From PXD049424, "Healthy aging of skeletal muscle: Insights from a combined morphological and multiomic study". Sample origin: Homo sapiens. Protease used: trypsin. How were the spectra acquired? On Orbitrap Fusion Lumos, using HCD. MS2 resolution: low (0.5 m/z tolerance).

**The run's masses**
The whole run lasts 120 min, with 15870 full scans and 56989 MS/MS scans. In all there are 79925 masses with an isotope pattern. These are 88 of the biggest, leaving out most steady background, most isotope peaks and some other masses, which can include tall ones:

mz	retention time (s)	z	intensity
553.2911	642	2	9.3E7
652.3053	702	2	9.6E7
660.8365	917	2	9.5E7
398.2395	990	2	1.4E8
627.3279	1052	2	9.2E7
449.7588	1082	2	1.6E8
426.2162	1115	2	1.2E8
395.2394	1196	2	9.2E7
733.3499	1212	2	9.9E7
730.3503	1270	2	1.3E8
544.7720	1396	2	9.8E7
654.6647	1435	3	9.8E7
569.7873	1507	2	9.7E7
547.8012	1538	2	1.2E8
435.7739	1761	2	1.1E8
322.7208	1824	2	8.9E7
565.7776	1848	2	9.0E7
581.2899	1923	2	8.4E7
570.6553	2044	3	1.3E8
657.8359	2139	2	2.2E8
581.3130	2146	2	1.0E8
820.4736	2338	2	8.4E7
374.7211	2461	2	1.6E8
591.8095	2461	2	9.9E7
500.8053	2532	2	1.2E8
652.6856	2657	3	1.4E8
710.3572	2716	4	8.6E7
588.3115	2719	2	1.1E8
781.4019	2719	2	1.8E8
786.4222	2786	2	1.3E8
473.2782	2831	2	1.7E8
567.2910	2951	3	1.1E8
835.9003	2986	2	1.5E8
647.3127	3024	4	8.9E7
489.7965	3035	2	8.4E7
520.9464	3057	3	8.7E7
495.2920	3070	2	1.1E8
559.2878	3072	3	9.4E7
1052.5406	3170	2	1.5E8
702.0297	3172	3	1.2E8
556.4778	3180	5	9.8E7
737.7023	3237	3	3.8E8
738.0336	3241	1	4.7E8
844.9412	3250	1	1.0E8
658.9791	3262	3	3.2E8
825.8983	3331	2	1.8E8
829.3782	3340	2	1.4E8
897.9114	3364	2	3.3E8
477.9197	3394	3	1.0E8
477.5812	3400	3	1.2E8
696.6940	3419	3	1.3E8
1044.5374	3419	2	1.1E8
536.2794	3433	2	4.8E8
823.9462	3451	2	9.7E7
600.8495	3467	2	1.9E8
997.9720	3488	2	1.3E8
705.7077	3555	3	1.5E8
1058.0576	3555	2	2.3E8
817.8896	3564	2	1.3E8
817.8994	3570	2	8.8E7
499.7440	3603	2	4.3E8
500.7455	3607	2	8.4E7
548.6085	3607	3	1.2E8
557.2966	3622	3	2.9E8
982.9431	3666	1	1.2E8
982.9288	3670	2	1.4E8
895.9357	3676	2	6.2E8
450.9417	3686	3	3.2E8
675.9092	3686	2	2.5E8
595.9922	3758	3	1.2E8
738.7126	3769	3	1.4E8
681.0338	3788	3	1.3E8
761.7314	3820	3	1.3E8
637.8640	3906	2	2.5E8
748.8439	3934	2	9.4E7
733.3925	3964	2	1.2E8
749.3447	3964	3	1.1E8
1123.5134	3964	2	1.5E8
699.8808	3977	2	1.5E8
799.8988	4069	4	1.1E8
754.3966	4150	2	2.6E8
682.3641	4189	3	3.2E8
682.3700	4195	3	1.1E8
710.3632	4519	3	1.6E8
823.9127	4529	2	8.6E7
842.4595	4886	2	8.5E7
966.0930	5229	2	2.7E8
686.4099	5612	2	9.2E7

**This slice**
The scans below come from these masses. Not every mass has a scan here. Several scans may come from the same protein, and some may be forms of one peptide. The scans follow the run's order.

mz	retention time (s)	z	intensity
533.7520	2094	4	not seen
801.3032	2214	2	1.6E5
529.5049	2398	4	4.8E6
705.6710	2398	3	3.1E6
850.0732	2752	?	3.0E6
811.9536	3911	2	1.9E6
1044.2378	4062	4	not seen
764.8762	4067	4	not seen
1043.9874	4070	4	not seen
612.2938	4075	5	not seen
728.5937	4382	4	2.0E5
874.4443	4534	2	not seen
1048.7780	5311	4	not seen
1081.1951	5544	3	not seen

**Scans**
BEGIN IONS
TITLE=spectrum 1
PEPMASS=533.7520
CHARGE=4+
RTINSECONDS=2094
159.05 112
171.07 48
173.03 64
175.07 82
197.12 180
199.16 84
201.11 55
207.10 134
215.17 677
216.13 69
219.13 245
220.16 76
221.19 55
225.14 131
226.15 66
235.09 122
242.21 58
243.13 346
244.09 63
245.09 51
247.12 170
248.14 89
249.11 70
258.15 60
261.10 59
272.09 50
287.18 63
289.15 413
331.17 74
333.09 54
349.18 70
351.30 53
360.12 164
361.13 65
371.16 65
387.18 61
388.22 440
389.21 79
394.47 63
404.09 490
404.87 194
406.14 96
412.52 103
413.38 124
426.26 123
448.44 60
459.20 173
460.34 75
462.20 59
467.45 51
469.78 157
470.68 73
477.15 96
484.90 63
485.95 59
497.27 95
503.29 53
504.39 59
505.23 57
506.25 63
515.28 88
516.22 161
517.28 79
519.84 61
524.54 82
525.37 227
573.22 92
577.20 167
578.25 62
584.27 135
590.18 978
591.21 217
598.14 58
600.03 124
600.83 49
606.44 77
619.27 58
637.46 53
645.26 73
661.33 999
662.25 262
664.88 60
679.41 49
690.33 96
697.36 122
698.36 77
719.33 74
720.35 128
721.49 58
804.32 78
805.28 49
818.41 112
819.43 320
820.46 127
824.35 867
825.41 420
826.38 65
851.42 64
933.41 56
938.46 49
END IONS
Interpreted peaks: y1 at 175.07, b2-H2O at 258.15, y2-NH3 at 272.09, y2 at 289.15, y3 at 360.12, b3-H2O at 387.18, y7++ at 413.38, b4 at 462.20, y8++ at 469.78, y4 at 497.27, y9-H2O++ at 525.37, b5 at 577.20, b5 13C at 578.25, y5 at 584.27, y10++ at 600.03, b6 at 690.33, y6 at 697.36, b7 at 804.32, b7 13C at 805.28, y7 at 825.41, b8 at 933.41, y8 at 938.46
Peptide call: KM(ox)EGDLNEMEIQLSHANR at M+1
Confidence in the match: favoured
Runners-up: KM(ox)EGDLN(deam)EMEIQLSHANR, outside chance
Protein: Myosin-7 (MYH7, P12883) (or a close relative), if the peptide is right

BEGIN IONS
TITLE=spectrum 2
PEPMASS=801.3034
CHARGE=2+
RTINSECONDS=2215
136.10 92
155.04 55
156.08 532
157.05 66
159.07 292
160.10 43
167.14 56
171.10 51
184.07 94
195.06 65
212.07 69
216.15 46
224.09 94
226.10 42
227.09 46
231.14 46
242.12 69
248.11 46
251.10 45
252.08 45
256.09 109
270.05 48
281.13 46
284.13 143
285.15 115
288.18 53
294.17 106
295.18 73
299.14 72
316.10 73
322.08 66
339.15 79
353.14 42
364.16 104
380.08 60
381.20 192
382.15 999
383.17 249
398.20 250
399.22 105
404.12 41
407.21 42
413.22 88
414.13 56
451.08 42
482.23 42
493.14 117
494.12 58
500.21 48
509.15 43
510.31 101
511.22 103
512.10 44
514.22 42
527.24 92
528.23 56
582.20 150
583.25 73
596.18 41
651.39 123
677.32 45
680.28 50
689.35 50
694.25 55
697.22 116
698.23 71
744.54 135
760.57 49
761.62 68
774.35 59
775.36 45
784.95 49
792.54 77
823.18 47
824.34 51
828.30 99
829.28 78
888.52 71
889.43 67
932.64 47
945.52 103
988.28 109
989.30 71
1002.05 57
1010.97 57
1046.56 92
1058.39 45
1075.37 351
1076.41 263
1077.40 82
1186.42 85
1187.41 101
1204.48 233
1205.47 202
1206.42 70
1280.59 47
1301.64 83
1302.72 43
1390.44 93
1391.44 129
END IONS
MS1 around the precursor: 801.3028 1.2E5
Interpreted peaks: y1 at 156.08, Imm-W at 159.07, a2 at 184.07, b2-NH3 at 195.06, b2 at 212.07, y2 at 285.15, y3-H2O at 364.16, b3-H2O at 380.08, b3-NH3 at 381.20, y3 at 382.15, y3 13C at 383.17, b3 at 398.20, y4-H2O at 493.14, b4-H2O at 509.15, b4-NH3 at 510.31, y4 at 511.22, y4 13C at 512.10, b4 at 527.24, y5 at 582.20, y5 13C at 583.25, b5-H2O at 596.18, y6 at 697.22, y12++ at 744.54, b6 at 774.35, y7 at 828.30, y8 at 988.28, y8 13C at 989.30, y9 at 1075.37, y9 13C at 1076.41, y10-H2O at 1186.42, y10 at 1204.48, y10 13C at 1205.47, y11 at 1390.44
Peptide call: NPWESC(cam)MDAEPEH
Confidence in the match: secure
Runners-up: n/a
Protein: Voltage-dependent calcium channel gamma-1 subunit (CACNG1, Q06432)

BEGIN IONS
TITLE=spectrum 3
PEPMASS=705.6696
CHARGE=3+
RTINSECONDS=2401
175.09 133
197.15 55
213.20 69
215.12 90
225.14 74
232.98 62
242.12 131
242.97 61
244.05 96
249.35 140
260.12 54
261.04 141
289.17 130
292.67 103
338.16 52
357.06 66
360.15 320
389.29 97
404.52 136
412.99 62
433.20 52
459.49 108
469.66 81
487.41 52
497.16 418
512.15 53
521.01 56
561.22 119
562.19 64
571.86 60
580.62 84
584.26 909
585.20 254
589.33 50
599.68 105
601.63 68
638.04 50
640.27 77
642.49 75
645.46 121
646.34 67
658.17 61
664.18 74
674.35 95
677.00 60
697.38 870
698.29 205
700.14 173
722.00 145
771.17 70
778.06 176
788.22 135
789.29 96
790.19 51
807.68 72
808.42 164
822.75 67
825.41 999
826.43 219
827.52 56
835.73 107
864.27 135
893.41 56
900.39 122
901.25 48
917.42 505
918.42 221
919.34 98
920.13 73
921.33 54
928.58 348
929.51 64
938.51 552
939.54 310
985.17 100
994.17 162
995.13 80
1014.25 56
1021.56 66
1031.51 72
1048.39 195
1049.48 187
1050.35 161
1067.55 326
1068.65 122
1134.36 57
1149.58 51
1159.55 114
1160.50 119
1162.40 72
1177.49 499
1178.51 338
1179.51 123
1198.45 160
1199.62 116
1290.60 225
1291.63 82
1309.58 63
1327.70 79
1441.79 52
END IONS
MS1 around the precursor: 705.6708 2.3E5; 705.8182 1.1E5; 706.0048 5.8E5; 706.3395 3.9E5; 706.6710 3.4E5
Interpreted peaks: y1 at 175.09, b2-H2O at 242.12, y4++ at 249.35, b2 at 260.12, y2 at 289.17, y5++ at 292.67, y3 at 360.15, b3 at 389.29, b8++ at 459.49, y8++ at 469.66, y4 at 497.16, b5 at 561.22, y5 at 584.26, y5 13C at 585.20, b10++ at 589.33, y10++ at 599.68, b6 at 674.35, y6 at 697.38, y6 13C at 698.29, y13++ at 778.06, b7 at 788.22, y7-NH3 at 808.42, y7 at 825.41, y7 13C at 826.43, y14++ at 835.73, y15++ at 864.27, b8-NH3 at 900.39, b8-NH3 13C at 901.25, b8 at 917.42, b8 13C at 918.42, y16++ at 928.58, y8 at 938.51, y8 13C at 939.54, y17-H2O++ at 985.17, y17++ at 994.17, b9 at 1048.39, y9 at 1067.55, y9 13C at 1068.65, b10 at 1177.49, b10 13C at 1178.51, y10 at 1198.45, y10 13C at 1199.62, b11 at 1290.60, b11 13C at 1291.63, y11-H2O at 1309.58, y11 at 1327.70, y12 at 1441.79
Peptide call: KMEGDLNEMEIQLSHANR
Confidence in the match: secure
Runners-up: n/a
Protein: Myosin-7 (MYH7, P12883) (or a close relative)

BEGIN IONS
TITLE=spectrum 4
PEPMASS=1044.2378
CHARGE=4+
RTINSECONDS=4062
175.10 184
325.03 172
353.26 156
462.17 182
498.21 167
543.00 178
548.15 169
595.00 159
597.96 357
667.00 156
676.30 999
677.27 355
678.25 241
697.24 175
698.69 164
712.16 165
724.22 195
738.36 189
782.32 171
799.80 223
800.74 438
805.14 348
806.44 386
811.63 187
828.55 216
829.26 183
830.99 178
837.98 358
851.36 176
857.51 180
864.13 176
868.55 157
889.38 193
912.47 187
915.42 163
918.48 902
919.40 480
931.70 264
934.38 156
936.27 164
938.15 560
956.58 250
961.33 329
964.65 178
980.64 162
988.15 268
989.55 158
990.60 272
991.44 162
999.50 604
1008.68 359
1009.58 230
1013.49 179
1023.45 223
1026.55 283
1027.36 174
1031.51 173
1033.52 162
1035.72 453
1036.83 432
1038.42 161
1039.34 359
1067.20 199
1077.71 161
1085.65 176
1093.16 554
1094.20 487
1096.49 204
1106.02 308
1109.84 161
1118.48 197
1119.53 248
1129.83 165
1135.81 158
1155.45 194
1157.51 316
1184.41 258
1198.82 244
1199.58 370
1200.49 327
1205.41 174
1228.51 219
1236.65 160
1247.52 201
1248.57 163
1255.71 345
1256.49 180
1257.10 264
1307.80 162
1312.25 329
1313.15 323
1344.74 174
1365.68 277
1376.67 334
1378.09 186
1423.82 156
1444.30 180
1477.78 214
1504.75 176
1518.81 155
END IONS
Interpreted peaks: y1 at 175.10, y6 at 676.30, y6 13C at 677.27, y7 at 805.14, b13++ at 806.44, y8 at 918.48, y8 13C at 919.40, b15++ at 934.38, b24+++ at 961.33, y9 at 1031.51, b17++ at 1035.72, b18++ at 1093.16, y10 at 1118.48, y11 at 1205.41, b21++ at 1255.71, b22++ at 1312.25, b23++ at 1376.67
Peptide call: KTQQFFDEAELHHQQMADPDLLEESSSLLEPSEMGR at M+1
Confidence in the match: probable
Runners-up: n/a
Protein: Isoform 3 of V-type proton ATPase 116 kDa subunit a 1 (ATP6V0A1, Q93050-3)

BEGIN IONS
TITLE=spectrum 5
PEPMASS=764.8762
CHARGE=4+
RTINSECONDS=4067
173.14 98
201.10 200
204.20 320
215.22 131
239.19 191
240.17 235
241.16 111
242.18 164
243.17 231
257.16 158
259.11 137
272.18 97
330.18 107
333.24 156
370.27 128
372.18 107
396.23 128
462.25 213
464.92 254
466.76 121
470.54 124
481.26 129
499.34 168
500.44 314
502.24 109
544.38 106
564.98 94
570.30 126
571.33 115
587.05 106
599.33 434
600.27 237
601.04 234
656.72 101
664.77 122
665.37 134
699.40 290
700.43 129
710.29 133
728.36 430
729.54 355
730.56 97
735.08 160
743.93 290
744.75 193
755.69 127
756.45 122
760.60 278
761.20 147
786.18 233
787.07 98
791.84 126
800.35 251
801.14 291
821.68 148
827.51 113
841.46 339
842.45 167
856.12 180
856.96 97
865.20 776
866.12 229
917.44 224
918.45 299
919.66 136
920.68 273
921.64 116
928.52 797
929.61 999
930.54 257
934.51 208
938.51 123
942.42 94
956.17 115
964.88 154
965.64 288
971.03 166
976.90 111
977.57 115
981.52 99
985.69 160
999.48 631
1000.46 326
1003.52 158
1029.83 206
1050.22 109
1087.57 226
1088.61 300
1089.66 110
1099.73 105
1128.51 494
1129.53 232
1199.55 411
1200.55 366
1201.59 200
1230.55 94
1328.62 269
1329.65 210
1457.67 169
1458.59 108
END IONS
Interpreted peaks: y2 at 204.20, b2-H2O at 239.19, b2-NH3 at 240.17, b2 at 257.16, y3 at 333.24, b3 at 370.27, y4 at 462.25, y8++ at 464.92, b4-H2O at 481.26, b4 at 499.34, y9++ at 500.44, b9++ at 544.38, y10++ at 564.98, b5 at 570.30, y5 at 599.33, b6 at 699.40, b6 13C at 700.43, y6-H2O at 710.29, y6 at 728.36, b13-H2O++ at 735.08, b13++ at 743.93, prec-H2O++++ at 760.60, y14++ at 786.18, y15++ at 821.68, b7 at 827.51, y7 at 841.46, y7 13C at 842.45, b15-H2O++ or y16-H2O++ at 856.12, b15++ or y16++ at 865.20, y8 at 928.52, b16++ at 929.61, b17-H2O++ at 956.17, y9-H2O at 981.52, y18++ at 985.69, y9 at 999.48, y9 13C at 1000.46, b18++ at 1029.83, y19++ at 1050.22, b9 at 1087.57, b20-H2O++ at 1099.73, y10 at 1128.51, y10 13C at 1129.53, y11 at 1199.55, y11 13C at 1200.55, y12 at 1328.62, y12 13C at 1329.65, y13 at 1457.67, y13 13C at 1458.59
Peptide call: KQLEAEKMELQSALEEAEASLEHEEGK
Confidence in the match: secure
Runners-up: n/a
Protein: Myosin-7 (MYH7, P12883)

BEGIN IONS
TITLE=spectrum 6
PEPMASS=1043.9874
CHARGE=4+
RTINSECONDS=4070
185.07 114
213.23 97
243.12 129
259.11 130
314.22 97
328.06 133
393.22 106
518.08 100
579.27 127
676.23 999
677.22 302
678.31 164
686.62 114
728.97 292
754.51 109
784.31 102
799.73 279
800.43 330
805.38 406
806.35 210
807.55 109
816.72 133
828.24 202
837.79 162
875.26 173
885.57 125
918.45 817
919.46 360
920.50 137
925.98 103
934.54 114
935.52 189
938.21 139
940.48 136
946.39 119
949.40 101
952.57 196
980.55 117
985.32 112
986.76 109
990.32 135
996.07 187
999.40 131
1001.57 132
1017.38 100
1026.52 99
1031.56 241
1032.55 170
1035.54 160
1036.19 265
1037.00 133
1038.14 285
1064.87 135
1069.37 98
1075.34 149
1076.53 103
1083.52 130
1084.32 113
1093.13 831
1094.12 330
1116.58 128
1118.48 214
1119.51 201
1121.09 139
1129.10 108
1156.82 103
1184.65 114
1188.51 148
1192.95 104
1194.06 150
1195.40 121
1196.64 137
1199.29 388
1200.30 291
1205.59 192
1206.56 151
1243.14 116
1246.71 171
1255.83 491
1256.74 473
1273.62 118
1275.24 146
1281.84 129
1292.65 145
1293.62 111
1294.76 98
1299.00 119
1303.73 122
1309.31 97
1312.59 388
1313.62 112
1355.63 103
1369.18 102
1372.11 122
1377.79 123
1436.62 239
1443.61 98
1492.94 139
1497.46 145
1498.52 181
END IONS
Interpreted peaks: y5 at 579.27, y6 at 676.23, y6 13C at 677.22, y7 at 805.38, y8 at 918.45, y8 13C at 919.46, b15++ at 934.54, y9 at 1031.56, y9 13C at 1032.55, b17++ at 1035.54, b18++ at 1093.13, y10 at 1118.48, b20++ at 1199.29, y11 at 1205.59, b21-H2O++ at 1246.71, b21++ at 1255.83, y23++ at 1281.84, y12 at 1292.65, y12 13C at 1293.62, b22++ at 1312.59
Peptide call: KTQQFFDEAELHHQQMADPDLLEESSSLLEPSEMGR
Confidence in the match: probable
Runners-up: n/a
Protein: Isoform 3 of V-type proton ATPase 116 kDa subunit a 1 (ATP6V0A1, Q93050-3)

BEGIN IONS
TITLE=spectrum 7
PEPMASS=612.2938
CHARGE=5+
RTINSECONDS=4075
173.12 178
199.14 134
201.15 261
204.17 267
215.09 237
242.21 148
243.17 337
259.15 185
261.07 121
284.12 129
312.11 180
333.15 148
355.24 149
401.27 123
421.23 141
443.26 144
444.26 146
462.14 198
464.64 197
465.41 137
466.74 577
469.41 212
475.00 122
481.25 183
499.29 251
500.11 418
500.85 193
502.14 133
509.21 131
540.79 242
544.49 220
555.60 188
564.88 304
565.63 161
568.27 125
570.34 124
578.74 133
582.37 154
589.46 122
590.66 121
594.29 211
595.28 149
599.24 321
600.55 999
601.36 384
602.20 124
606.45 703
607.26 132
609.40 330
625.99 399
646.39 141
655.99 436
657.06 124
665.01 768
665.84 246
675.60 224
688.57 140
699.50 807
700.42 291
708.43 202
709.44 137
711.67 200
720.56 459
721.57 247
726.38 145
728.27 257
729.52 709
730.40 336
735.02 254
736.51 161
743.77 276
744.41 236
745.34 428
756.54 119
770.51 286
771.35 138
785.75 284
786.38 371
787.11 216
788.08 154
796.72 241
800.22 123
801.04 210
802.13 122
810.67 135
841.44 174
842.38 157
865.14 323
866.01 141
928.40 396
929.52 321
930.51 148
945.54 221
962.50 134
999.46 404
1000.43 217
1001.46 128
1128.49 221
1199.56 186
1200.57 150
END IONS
Interpreted peaks: y2 at 204.17, y3 at 333.15, y4 at 462.14, b4 at 499.29, b9++ at 544.49, y10++ at 564.88, b5 at 570.34, y5 at 599.24, y11++ or b10++ at 600.55, b11++ or y12++ at 665.01, b6 at 699.50, b6 13C at 700.42, b12++ at 708.43, y6 at 728.27, y13++ at 729.52, b13++ at 743.77, y14++ at 785.75, y7 at 841.44, b15++ or y16++ at 865.14, y8 at 928.40, y9 at 999.46, y9 13C at 1000.43, y10 at 1128.49, y11 at 1199.56
Peptide call: KQLEAEKMELQSALEEAEASLEHEEGK at M+1
Confidence in the match: uncertain
Runners-up: KQLEAEKMELQ(deam)SALEEAEASLEHEEGK, outside chance
Protein: Myosin-7 (MYH7, P12883), if the peptide is right

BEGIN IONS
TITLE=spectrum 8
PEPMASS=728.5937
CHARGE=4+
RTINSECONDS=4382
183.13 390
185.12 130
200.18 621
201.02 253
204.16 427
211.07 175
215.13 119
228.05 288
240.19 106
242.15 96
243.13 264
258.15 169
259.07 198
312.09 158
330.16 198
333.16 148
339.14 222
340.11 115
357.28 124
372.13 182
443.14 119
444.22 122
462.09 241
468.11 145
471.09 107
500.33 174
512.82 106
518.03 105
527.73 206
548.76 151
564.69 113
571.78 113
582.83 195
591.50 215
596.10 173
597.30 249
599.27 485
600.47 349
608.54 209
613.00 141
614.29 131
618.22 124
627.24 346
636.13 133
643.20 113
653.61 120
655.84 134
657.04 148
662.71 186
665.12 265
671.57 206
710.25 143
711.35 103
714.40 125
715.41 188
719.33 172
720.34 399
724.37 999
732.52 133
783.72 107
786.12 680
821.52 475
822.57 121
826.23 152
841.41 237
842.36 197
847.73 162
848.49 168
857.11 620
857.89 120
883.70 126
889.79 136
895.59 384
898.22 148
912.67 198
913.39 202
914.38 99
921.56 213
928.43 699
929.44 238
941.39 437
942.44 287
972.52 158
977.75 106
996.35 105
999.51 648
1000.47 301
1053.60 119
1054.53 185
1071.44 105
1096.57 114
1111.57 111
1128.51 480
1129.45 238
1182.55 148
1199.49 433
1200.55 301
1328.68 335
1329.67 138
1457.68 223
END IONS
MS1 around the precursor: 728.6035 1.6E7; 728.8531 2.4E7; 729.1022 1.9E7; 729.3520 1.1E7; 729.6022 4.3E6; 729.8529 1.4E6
Interpreted peaks: -
Peptide call: not identified

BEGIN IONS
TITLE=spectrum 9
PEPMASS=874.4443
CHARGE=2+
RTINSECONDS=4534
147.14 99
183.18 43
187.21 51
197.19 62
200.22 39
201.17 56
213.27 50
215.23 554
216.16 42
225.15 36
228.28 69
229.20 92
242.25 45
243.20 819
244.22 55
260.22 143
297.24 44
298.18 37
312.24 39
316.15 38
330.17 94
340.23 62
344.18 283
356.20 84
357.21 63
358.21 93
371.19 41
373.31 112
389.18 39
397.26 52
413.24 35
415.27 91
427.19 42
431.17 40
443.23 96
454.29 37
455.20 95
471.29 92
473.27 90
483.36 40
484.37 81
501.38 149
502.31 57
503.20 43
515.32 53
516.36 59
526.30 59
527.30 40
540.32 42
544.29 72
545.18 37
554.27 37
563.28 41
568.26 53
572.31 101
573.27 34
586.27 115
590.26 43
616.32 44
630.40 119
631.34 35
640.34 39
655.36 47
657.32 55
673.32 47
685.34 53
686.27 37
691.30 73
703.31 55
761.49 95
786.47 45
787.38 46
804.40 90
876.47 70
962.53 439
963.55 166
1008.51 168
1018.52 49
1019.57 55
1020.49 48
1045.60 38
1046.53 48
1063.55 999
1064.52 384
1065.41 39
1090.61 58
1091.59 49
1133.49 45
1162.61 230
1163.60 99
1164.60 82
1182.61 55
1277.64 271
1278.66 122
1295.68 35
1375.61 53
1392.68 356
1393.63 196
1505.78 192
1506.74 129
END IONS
Interpreted peaks: y1 at 147.14, a2 at 215.23, b2-H2O at 225.15, y2-H2O at 242.25, b2 at 243.20, y2 at 260.22, b3 at 356.20, y3 at 373.31, a4 at 443.23, b4 at 471.29, y4-H2O at 483.36, y4-NH3 at 484.37, y4 at 501.38, y4 13C at 502.31, b5-H2O at 568.26, b5 at 586.27, y5 at 630.40, y5 13C at 631.34, a6 at 657.32, b6 at 685.34, y6 at 761.49, b7 at 786.47, y8 at 962.53, y8 13C at 963.55, y9-H2O at 1045.60, y9-NH3 at 1046.53, y9 at 1063.55, y9 13C at 1064.52, y10 at 1162.61, y10 13C at 1163.60, y11 at 1277.64, y11 13C at 1278.66, b12 at 1375.61, y12 at 1392.68, y12 13C at 1393.63, y13 at 1505.78, y13 13C at 1506.74
Peptide call: LELDDVTSNMEQIIK
Confidence in the match: secure
Runners-up: n/a
Protein: Myosin-7 (MYH7, P12883) (or a close relative)

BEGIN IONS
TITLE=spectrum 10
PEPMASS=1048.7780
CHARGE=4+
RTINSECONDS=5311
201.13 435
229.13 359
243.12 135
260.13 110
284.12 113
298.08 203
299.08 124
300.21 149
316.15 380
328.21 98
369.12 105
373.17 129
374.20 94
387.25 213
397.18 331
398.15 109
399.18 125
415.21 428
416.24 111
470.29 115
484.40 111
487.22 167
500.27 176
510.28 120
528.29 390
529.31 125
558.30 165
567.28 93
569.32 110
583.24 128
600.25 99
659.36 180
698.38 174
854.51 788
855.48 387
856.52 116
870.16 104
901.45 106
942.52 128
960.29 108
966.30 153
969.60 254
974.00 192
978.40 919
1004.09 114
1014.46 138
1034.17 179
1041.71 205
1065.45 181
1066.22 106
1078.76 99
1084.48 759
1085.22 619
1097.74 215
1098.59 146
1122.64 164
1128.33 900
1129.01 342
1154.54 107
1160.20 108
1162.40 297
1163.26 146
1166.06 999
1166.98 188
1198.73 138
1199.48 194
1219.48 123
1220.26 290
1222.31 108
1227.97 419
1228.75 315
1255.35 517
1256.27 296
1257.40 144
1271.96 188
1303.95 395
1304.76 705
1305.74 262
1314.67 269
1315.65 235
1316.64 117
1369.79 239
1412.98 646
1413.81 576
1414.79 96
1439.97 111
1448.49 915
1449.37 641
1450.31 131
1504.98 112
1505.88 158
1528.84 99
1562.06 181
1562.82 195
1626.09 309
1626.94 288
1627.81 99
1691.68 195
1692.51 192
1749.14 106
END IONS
Interpreted peaks: y2-NH3 at 243.12, y2 at 260.13, b3 at 284.12, y3 at 373.17, y4-NH3 or a5 at 484.40, y5 at 558.30, b7 at 698.38, y8 at 854.51, y8 13C at 855.48, b9 at 942.52, y9 at 969.60, y28+++ at 1041.71, y29+++ at 1065.45, y30+++ at 1084.48, y10 or y19++ at 1097.74, y20++ at 1162.40, y32+++ at 1166.06, y33+++ at 1198.73, y21++ at 1219.48, y34+++ at 1227.97, y22++ at 1255.35, y36+++ at 1303.95, y23++ at 1304.76, y12 at 1314.67, y12 13C at 1315.65, y25++ at 1412.98, y26++ at 1448.49, y27++ at 1504.98, y14 at 1528.84, y28++ at 1562.06, y30++ at 1626.09, y31++ at 1691.68
Peptide call: LGIPMSVLMGANIASEVADEKFC(cam)ETTIGC(cam)KDPAQGQLLK
Confidence in the match: secure
Runners-up: n/a
Protein: Glycerol-3-phosphate dehydrogenase [NAD(+)], cytoplasmic (GPD1, P21695)

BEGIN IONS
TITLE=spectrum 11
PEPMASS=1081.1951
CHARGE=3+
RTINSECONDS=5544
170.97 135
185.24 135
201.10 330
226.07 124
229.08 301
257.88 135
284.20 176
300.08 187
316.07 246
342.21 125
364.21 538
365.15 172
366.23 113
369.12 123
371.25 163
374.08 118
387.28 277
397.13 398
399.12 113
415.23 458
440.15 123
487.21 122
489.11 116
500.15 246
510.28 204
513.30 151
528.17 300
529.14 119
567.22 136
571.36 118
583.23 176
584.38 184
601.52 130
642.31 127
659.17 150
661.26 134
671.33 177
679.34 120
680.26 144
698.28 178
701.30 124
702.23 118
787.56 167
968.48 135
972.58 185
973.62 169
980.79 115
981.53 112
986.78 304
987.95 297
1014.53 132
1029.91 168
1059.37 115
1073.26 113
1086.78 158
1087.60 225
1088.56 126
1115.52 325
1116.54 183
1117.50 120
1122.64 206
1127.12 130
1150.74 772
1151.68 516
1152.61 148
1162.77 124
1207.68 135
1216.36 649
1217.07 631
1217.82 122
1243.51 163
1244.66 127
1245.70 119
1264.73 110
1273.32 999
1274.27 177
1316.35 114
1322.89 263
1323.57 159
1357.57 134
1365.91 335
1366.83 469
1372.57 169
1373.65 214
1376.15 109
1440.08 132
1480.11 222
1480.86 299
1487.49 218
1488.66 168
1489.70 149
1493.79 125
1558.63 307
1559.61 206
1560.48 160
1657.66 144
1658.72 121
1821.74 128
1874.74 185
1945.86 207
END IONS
Compared with scan 10, the neutral mass is about 950.52 Da lighter. Shared peaks include that scan's b3 and b7. Shifted by that mass, divided by the ion's charge: scan 10's y12 to 364.21 (y3 here), y27++ to 1029.91 (y18++ here), y28++ to 1086.78 (y19++ here), y30++ to 1150.74 (y21++ here), y31++ to 1216.36 (y22++ here).
Interpreted peaks: b2 at 170.97, b3 at 284.20, y3 at 364.21, y3 13C at 365.15, a6 at 571.36, y6-H2O at 661.26, y6 at 679.34, b7 at 698.28, y8 at 968.48, b10-H2O at 981.53, y27+++ at 986.78, y18++ at 1029.91, y19++ at 1086.78, y9 at 1115.52, y9 13C at 1116.54, y21++ at 1150.74, y22++ at 1216.36, b23++ at 1217.82, y10 at 1243.51, y10 13C at 1244.66, y25++ at 1365.91, y11 at 1372.57, b27++ at 1440.08, y27++ at 1480.11, y12 at 1487.49, y12 13C at 1488.66, y13 at 1558.63, y13 13C at 1559.61, y14 at 1657.66, y14 13C at 1658.72
Peptide call: LGIPMSVLMGANIASEVADEKFC(cam)ETTIGC(cam)K
Confidence in the match: secure
Runners-up: n/a
Protein: Glycerol-3-phosphate dehydrogenase [NAD(+)], cytoplasmic (GPD1, P21695)

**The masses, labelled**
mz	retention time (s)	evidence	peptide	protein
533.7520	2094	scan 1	KM(ox)EGDLNEMEIQLSHANR at M+1 (uncertain)	MYH7 (or a close relative), if the peptide is right
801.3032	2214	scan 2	NPWESC(cam)MDAEPEH	CACNG1
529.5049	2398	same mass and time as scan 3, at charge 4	KMEGDLNEMEIQLSHANR	MYH7 (or a close relative)
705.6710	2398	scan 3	KMEGDLNEMEIQLSHANR	MYH7 (or a close relative)
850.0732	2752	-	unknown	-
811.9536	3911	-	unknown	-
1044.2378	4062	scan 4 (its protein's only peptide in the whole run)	KTQQFFDEAELHHQQMADPDLLEESSSLLEPSEMGR at M+1	ATP6V0A1 (rests on one peptide)
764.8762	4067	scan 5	KQLEAEKMELQSALEEAEASLEHEEGK	MYH7
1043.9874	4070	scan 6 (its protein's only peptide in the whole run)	KTQQFFDEAELHHQQMADPDLLEESSSLLEPSEMGR	ATP6V0A1 (rests on one peptide)
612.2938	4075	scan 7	KQLEAEKMELQSALEEAEASLEHEEGK at M+1 (only a guess)	MYH7, if the peptide is right
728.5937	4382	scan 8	unknown	-
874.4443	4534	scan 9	LELDDVTSNMEQIIK	MYH7 (or a close relative)
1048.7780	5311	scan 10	LGIPMSVLMGANIASEVADEKFC(cam)ETTIGC(cam)KDPAQGQLLK	GPD1
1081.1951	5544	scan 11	LGIPMSVLMGANIASEVADEKFC(cam)ETTIGC(cam)K	GPD1

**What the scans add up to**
- Scans 3, 5 and 9: 3 peptides of Myosin-7 (MYH7, P12883). These scans cover residues 1226-1240, 1531-1557 and 1617-1634 of its 1935 residues. 2 of the peptides could also come from a close relative. Scans 1 and 7 may belong here too.
- Scans 10 and 11: 2 peptides of Glycerol-3-phosphate dehydrogenase [NAD(+)], cytoplasmic (GPD1, P21695). These scans cover residues 140-178 of its 349 residues.